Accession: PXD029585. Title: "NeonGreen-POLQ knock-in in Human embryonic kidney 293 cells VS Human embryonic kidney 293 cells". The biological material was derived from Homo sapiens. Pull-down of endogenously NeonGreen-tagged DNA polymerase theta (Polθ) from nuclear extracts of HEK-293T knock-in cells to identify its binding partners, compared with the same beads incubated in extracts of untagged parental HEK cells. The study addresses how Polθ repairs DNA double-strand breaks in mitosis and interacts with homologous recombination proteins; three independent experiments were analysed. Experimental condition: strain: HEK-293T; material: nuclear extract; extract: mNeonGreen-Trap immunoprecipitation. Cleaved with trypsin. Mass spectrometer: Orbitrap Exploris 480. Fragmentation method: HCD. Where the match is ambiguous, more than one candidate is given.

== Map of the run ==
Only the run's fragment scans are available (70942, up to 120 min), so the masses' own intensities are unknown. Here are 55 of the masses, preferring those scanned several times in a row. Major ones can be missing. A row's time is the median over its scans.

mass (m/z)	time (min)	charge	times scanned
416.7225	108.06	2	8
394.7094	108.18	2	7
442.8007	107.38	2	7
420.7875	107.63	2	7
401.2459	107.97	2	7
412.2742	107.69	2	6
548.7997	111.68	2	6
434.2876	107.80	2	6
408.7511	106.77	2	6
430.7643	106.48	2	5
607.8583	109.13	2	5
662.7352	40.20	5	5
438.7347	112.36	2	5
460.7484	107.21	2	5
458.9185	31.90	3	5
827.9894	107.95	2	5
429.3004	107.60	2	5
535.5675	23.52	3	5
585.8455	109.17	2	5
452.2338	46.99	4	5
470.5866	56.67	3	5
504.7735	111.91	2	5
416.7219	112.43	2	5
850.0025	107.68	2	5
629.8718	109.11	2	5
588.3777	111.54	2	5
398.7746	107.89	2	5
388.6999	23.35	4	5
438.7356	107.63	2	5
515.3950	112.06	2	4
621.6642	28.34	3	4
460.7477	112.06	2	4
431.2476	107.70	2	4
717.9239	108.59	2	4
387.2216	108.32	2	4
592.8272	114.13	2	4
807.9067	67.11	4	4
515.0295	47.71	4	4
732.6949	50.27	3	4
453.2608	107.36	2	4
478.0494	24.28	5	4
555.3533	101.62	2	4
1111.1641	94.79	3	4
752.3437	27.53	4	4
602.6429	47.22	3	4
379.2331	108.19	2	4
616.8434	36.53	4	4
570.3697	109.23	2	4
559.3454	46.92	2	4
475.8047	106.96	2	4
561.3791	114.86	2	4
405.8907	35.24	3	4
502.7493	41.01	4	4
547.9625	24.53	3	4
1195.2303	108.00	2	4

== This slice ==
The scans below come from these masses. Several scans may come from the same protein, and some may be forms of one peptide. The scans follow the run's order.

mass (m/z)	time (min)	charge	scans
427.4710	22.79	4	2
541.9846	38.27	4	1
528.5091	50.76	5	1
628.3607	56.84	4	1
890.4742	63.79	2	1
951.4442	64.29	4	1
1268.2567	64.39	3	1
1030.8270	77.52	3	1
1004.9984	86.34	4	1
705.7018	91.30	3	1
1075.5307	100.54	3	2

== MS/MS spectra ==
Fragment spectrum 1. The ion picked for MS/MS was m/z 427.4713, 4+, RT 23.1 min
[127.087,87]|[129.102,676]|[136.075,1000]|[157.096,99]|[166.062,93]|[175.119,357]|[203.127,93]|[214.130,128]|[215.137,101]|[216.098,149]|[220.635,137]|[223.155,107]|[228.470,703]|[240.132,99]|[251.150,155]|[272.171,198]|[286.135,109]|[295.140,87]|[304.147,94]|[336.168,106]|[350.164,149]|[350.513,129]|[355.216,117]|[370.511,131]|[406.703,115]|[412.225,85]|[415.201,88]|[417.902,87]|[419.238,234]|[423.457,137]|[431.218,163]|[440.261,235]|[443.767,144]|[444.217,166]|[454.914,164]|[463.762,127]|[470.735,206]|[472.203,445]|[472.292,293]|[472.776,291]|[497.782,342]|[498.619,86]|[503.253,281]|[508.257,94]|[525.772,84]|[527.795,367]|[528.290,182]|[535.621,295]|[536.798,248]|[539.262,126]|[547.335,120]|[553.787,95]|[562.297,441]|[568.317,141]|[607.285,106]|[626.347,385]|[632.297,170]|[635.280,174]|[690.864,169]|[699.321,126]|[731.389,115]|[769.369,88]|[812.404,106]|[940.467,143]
Possible peptides: unidentified

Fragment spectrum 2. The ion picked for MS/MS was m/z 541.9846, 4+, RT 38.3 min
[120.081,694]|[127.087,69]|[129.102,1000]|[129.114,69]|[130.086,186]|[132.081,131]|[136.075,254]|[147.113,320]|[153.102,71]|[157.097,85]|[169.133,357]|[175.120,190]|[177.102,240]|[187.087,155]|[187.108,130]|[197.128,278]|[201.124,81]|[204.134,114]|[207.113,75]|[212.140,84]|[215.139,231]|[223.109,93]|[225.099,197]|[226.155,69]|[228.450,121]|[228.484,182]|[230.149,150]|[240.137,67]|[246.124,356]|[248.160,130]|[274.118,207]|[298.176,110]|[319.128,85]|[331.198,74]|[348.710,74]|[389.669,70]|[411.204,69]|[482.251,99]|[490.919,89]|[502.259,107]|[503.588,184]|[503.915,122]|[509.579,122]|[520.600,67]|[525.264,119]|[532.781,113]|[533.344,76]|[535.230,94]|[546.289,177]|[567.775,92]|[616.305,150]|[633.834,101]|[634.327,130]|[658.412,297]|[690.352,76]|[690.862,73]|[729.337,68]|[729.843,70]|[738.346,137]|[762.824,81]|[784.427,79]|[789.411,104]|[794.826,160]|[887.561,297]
Possible peptides:
1) SWVGFSGGQHHTVCM(ox)DSEGK (0.90)
Protein: Regulator of chromosome condensation (RCC1, P18754)
Peak identities: y1 (147.113), y2 (204.134), y5 (535.230), y15++ (794.826), b2 (274.118), y1-H2O (129.102), y1-NH3 (130.086), y2-NH3 (187.108), y15-CH4SO++ (762.824), a2 (246.124), immonium F (120.081)

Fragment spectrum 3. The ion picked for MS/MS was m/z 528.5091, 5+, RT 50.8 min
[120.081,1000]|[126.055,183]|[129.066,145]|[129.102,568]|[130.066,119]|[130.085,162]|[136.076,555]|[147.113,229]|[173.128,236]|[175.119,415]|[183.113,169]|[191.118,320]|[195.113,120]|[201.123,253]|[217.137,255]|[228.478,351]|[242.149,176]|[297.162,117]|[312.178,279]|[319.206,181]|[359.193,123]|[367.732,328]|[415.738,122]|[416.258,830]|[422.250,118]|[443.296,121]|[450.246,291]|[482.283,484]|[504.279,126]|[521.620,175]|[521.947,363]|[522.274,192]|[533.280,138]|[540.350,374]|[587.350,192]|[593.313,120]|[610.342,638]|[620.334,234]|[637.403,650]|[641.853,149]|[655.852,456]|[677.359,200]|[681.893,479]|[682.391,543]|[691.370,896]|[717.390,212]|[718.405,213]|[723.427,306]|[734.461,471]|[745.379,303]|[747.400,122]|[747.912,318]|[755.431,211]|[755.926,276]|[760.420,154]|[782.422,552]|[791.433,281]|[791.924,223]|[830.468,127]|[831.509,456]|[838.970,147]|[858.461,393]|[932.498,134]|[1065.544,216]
Possible peptides:
1) GALAHPGRPPPTSAALSLLPPPPPAKK (0.99)
Protein: Isoform 3 of Protein Wiz (WIZ, O95785-3)
Peak identities: y1 (147.113), y4 (443.296), y5 (540.350), y6 (637.403), y6++ (319.206), y7 (734.461), y7++ (367.732), y8 (831.509), y8++ (416.258), b2 (129.066), b3 (242.149), b5 (450.246), b8 (760.420), b13++ (620.334), b14++ (655.852), b15++ (691.370), b16++ (747.912), b17++ (791.433), y1-H2O (129.102), y1-NH3 (130.085), b17-H2O++ (782.422), b18-H2O++ (838.970), a5 (422.250)
Probably mixed in: AFSRPWLLQGHIR, charge 3, m/z 527.63; its peaks: y1 (175.119), y4 (482.283), y5 (610.342), y6 (723.427), b6 (745.379), b7 (858.461)

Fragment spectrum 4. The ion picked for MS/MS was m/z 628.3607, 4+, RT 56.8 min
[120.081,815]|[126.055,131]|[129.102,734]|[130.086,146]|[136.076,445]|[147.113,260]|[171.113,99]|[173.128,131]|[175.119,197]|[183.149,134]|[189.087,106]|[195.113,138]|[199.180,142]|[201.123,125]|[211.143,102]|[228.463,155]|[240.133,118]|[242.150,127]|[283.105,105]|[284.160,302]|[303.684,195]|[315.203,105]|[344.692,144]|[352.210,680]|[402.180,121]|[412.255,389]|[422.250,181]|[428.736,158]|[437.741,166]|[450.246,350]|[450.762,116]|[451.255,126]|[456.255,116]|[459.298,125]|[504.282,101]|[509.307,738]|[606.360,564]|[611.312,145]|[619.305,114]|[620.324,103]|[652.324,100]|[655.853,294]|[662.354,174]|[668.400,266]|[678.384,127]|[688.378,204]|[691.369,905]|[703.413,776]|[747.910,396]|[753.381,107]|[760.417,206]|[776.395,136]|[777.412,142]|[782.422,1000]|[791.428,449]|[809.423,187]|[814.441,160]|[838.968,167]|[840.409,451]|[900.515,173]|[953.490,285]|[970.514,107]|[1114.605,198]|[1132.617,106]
Relative to scan 3, the neutral mass is about 128.10 Da lighter. The peaks in common include that scan's b3, b5, b8, b14++, b15++, b16++, b17++ and y1. Shifted by that mass, divided by the ion's charge: that scan's y4 to 315.203 (y3 here), y5 to 412.255 (y4 here), y6 to 509.307 (y5 here), y7 to 606.360 (y6 here), y7++ to 303.684 (y6++ here).
Possible peptides:
1) GALAHPGRPPPTSAALSLLPPPPPAK (0.99)
Protein: Isoform 3 of Protein Wiz (WIZ, O95785-3)
Peak identities: y1 (147.113), y3 (315.203), y4 (412.255), y5 (509.307), y6 (606.360), y6++ (303.684), y7 (703.413), y7++ (352.210), b3 (242.150), b5 (450.246), b8 (760.417), b14++ (655.853), b15++ (691.369), b16++ (747.910), b17++ (791.428), y1-H2O (129.102), y1-NH3 (130.086), y2-NH3 (201.123), b17-H2O++ (782.422), b18-H2O++ (838.968), a5 (422.250), int LP-CO (183.149), int TS (189.087), int PP (195.113), int LP (211.143)

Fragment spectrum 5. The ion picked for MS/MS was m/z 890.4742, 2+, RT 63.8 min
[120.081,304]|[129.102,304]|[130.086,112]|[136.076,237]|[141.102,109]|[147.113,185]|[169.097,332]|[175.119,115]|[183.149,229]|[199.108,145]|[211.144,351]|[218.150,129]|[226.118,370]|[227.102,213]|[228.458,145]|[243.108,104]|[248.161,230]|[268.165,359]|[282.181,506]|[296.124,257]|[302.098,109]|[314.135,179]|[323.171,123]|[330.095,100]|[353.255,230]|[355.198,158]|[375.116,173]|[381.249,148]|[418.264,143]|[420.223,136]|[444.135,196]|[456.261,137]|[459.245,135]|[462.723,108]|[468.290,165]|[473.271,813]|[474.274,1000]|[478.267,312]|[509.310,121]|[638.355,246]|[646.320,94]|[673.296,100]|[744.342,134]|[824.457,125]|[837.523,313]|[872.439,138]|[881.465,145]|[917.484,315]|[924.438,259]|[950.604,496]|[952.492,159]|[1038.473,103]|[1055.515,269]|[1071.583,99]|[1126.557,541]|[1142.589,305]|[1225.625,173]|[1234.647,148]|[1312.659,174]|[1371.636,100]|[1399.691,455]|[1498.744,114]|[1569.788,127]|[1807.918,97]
Possible peptides:
1) LPAVSSVACGASVGYAVTK (0.90)
Protein: Regulator of chromosome condensation (RCC1, P18754)
Peak identities: y1 (147.113), y2 (248.161), y4 (418.264), y6 (638.355), y8 (824.457), y11 (1055.515), y12 (1126.557), y13 (1225.625), y14 (1312.659), y15 (1399.691), y16 (1498.744), y17 (1569.788), b2 (211.144), b3 (282.181), b4 (381.249), b13 (1142.589), y1-H2O (129.102), y1-NH3 (130.086), a2 (183.149), a4 (353.255), p-H2O++ (881.465), int PAV (268.165), int PAVS (355.198), immonium Y (136.076)

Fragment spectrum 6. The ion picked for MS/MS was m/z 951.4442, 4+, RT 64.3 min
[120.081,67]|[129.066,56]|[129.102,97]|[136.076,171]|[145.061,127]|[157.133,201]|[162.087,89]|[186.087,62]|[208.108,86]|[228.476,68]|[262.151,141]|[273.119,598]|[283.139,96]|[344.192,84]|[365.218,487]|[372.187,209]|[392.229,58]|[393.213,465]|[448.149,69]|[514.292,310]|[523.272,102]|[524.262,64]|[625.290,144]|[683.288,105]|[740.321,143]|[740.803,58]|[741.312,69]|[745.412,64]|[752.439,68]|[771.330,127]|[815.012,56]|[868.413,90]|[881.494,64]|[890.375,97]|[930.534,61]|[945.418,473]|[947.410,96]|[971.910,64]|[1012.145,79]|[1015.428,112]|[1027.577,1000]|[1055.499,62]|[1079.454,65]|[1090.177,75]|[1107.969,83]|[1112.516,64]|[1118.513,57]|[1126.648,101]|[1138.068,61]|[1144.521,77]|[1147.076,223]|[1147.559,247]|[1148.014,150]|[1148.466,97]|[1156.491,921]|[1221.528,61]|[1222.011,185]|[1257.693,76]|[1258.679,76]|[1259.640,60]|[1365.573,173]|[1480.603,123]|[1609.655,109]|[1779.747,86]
Possible peptides:
1) SGQVYSFGCNDEGALGRDTSVEGSEMVPGKVELQEK (0.90)
Protein: Regulator of chromosome condensation (RCC1, P18754)
Peak identities: y6 (745.412), y8 (930.534), y9 (1027.577), y9++ (514.292), y10 (1126.648), y11 (1257.693), y21++ (1138.068), y29+++ (1012.145), y31+++ (1090.177), y32+++ (1144.521), b2 (145.061), b3 (273.119), b4 (372.187), y1-H2O (129.102), b23-H2O++ (1156.491), a4 (344.192), int GA (129.066), int GQ (186.087), immonium F (120.081), immonium Y (136.076)
Probably mixed in: QPAIMPGQSYGLEDGSCSYKDFSESR, charge 3, m/z 951.42; its peaks: y2 (262.151), y5 (625.290), y6 (740.321), y7 (868.413), y9 (1118.513), y10 (1221.528), y12 (1365.573), y13 (1480.603), y14 (1609.655), y16 (1779.747)

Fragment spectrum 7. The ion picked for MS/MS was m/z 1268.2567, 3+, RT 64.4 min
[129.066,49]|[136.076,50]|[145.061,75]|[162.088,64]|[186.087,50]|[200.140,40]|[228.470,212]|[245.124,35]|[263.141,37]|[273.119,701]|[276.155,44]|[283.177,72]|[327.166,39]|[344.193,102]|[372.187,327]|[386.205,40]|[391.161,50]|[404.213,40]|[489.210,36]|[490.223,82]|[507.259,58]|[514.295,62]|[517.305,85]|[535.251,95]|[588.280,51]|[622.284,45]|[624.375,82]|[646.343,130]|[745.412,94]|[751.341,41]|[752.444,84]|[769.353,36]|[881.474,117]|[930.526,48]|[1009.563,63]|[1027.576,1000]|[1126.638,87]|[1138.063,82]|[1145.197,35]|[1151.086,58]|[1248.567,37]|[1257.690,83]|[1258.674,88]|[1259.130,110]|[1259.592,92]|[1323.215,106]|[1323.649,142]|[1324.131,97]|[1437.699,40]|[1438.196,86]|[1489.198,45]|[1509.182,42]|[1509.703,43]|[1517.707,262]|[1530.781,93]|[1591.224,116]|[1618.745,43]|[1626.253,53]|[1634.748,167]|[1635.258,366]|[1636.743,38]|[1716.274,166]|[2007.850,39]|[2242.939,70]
The same neutral mass as scan 6, in a different charge state and at about the same time. Recurring here: scan 6's b4, y6, y8, y9, y9++, y10, y11 and y21++.
Possible peptides:
1) SGQVYSFGCNDEGALGRDTSVEGSEMVPGKVELQEK (0.99)
Protein: Regulator of chromosome condensation (RCC1, P18754)
Peak identities: y2 (276.155), y3 (404.213), y4 (517.305), y5 (646.343), y6 (745.412), y8 (930.526), y9 (1027.576), y9++ (514.295), y10 (1126.638), y11 (1257.690), y14 (1530.781), y21++ (1138.063), y27++ (1437.699), y28++ (1489.198), y29++ (1517.707), y30++ (1591.224), y31++ (1634.748), y32++ (1716.274), b2 (145.061), b3 (273.119), b4 (372.187), b5 (535.251), b6 (622.284), b7 (769.353), y3-H2O (386.205), y9-H2O (1009.563), y29-NH3++ (1509.182), y31-NH3++ (1626.253), b7-H2O (751.341), a3 (245.124), a4 (344.193), a5 (507.259), int GA (129.066), int GQ (186.087), int VY (263.141), int PGK (283.177), int PGKVEL (624.375), immonium Y (136.076), y27++ iso1 (1438.196), y31++ iso1 (1635.258)

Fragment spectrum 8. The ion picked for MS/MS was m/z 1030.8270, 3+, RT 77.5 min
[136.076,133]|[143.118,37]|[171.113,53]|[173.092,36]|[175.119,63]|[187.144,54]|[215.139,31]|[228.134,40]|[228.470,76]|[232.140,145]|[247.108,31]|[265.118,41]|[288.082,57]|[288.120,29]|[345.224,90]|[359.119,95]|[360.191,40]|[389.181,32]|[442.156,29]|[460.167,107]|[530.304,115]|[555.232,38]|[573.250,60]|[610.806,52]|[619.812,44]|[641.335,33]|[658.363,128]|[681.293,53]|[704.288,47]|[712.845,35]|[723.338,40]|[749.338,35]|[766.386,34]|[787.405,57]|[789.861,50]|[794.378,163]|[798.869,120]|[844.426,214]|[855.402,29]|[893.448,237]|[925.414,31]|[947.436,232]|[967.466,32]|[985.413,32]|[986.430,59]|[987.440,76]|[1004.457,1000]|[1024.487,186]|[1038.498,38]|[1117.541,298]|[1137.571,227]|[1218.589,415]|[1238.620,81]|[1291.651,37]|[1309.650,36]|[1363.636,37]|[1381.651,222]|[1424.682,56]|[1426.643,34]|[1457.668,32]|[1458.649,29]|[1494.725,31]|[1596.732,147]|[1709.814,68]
Possible peptides:
1) VASGNDHLVMLTADGDLYTLGCGEQGQLGR (0.99)
Protein: Regulator of chromosome condensation (RCC1, P18754)
Peak identities: y1 (175.119), y2 (232.140), y3 (345.224), y5 (530.304), y6 (658.363), y7 (787.405), y8 (844.426), y9 (947.436), y10 (1004.457), y11 (1117.541), y12 (1218.589), y13 (1381.651), y14 (1494.725), b2 (171.113), b7 (681.293), b8 (794.378), b9 (893.448), b10 (1024.487), b11 (1137.571), b12 (1238.620), b12++ (619.812), b13 (1309.650), b14 (1424.682), b14++ (712.845), b16 (1596.732), b16++ (798.869), b17 (1709.814), y6-NH3 (641.335), y13-H2O (1363.636), b8-NH3++ (389.181), b12-H2O++ (610.806), b13-H2O (1291.651), b16-H2O++ (789.861), a2 (143.118), a8 (766.386), int TA (173.092), int LT-CO (187.144), int LT (215.139), int YT-H2O (247.108), int YT (265.118), int DGD (288.082), int TAD (288.120), int ADGD (359.119), immonium Y (136.076)

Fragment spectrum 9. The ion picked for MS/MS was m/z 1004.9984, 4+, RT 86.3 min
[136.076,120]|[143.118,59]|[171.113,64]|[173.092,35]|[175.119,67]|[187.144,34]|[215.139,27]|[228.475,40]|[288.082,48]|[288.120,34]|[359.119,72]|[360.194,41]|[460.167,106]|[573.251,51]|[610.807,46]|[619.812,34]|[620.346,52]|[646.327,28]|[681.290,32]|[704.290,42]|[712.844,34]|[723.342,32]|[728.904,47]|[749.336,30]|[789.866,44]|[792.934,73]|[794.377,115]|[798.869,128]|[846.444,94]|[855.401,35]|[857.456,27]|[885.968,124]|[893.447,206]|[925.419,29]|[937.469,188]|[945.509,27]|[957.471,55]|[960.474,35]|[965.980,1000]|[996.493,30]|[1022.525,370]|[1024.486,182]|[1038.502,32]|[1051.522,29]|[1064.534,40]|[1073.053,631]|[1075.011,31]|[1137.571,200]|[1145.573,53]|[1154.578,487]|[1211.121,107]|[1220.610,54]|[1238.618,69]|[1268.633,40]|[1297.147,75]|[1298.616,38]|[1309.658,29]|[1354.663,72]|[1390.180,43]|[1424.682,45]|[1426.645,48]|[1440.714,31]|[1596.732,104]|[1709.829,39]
Compared with scan 8, the neutral mass is about 926.51 Da heavier. Shared peaks include that scan's b12++, b13, b14, b14++, b16, b16++, b17 and y1.
Possible peptides:
1) VASGNDHLVMLTADGDLYTLGCGEQGQLGRVPELFANR (0.99)
Protein: Regulator of chromosome condensation (RCC1, P18754)
Peak identities: y1 (175.119), y5 (620.346), y7 (846.444), y8 (945.509), y13++ (728.904), y14++ (792.934), y15++ (857.456), y16++ (885.968), y17++ (937.469), y18++ (965.980), y19++ (1022.525), y20++ (1073.053), y21++ (1154.578), y22++ (1211.121), y23++ (1268.633), y24++ (1297.147), y25++ (1354.663), y26++ (1390.180), b2 (171.113), b7 (681.290), b8 (794.377), b9 (893.447), b10 (1024.486), b11 (1137.571), b12 (1238.618), b12++ (619.812), b13 (1309.658), b14 (1424.682), b14++ (712.844), b16 (1596.732), b16++ (798.869), b17 (1709.829), y18-NH3++ (957.471), y20-NH3++ (1064.534), y21-H2O++ (1145.573), b12-H2O (1220.610), b12-H2O++ (610.807), b13-H2O++ (646.327), b16-H2O++ (789.866), a2 (143.118), a10 (996.493), int TA (173.092), int LT-CO (187.144), int LT (215.139), int DGD (288.082), int TAD (288.120), int ADGD (359.119), immonium Y (136.076)

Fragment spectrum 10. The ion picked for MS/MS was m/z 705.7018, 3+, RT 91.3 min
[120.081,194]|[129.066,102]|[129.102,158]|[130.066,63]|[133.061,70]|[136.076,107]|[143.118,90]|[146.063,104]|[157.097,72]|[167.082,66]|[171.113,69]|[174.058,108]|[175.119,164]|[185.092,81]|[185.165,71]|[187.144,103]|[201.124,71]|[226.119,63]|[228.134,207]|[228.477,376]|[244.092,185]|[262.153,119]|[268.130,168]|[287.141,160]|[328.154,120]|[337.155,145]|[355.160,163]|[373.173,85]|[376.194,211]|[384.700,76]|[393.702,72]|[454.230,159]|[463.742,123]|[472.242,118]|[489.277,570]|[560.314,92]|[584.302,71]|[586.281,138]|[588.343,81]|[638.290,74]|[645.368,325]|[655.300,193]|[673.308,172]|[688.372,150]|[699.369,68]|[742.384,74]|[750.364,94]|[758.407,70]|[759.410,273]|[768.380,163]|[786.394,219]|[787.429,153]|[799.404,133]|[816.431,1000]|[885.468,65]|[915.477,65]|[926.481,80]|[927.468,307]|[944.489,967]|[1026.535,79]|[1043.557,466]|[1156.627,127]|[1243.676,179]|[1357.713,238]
Possible peptides:
1) (ac)-MLPSTSVNSLVQGNGVLNSR (0.99)
Protein: Protein unc-50 homolog (UNC50, Q53HI1)
Peak identities: y1 (175.119), y2 (262.153), y3 (376.194), y4 (489.277), y5 (588.343), y6 (645.368), y7 (759.410), y8 (816.431), y9 (944.489), y10 (1043.557), y12 (1243.676), y13 (1357.713), b1 (174.058), b2 (287.141), y7-NH3 (742.384), y8-NH3 (799.404), y9-H2O (926.481), y9-NH3 (927.468), y9-H2O++ (463.742), y10-NH3 (1026.535), a1 (146.063), int GV-CO (129.102), int GV (157.097), int PS-H2O (167.082), int PS (185.092), int SL (201.124), int VQ (228.134), int PSTS (373.173), int PSTSV (472.242), int PSTSVN (586.281)

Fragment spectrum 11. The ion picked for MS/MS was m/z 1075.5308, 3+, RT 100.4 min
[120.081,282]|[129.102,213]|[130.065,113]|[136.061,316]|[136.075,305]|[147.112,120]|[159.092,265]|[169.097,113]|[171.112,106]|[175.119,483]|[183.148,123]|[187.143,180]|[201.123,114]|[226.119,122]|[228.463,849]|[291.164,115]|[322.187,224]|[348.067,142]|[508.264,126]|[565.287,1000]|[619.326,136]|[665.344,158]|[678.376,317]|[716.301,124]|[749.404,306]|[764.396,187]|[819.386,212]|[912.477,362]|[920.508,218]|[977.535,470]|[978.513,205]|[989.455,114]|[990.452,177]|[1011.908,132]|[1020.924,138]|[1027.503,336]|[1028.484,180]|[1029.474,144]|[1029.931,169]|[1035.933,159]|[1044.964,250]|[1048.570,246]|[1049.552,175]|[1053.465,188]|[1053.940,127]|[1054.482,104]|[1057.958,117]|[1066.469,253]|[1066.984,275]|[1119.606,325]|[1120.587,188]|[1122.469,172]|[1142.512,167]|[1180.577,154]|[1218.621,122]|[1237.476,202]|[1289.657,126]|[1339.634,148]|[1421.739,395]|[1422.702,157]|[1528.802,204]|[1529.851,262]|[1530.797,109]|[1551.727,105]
Possible peptides:
1) QDLSAAAAAGIFWASDVEPSPLNLSSGPEPAR (0.60)
Protein: Isoform 3 of Protein Wiz (WIZ, O95785-3), if the peptide is right
Peak identities: y1 (175.119), y10 (1027.503), y12++ (619.326), y14 (1421.739), immonium F (120.081), immonium W (159.092)

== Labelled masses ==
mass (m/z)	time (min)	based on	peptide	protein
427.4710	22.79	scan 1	unassigned	-
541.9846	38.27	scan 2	SWVGFSGGQHHTVCM(ox)DSEGK	RCC1
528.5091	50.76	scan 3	GALAHPGRPPPTSAALSLLPPPPPAKK	WIZ
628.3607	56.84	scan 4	GALAHPGRPPPTSAALSLLPPPPPAK	WIZ
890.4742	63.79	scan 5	LPAVSSVACGASVGYAVTK	RCC1
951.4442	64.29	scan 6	SGQVYSFGCNDEGALGRDTSVEGSEMVPGKVELQEK	RCC1
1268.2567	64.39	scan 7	SGQVYSFGCNDEGALGRDTSVEGSEMVPGKVELQEK	RCC1
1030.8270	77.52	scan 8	VASGNDHLVMLTADGDLYTLGCGEQGQLGR	RCC1
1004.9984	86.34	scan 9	VASGNDHLVMLTADGDLYTLGCGEQGQLGRVPELFANR	RCC1
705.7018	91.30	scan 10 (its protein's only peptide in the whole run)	(ac)-MLPSTSVNSLVQGNGVLNSR	UNC50 (rests on one peptide)
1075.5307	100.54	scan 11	QDLSAAAAAGIFWASDVEPSPLNLSSGPEPAR (uncertain)	WIZ, if the peptide is right

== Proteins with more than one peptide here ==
- Scans 2, 5, 6, 7, 8 and 9: 5 peptides of Regulator of chromosome condensation (RCC1, P18754). These scans cover residues 85-120, 177-214, 295-314 and 344-362 of its 421 residues.
- Scans 3 and 4: 2 peptides of Isoform 3 of Protein Wiz (WIZ, O95785-3). These scans cover residues 283-309 of its 965 residues. Scan 11 may belong here too.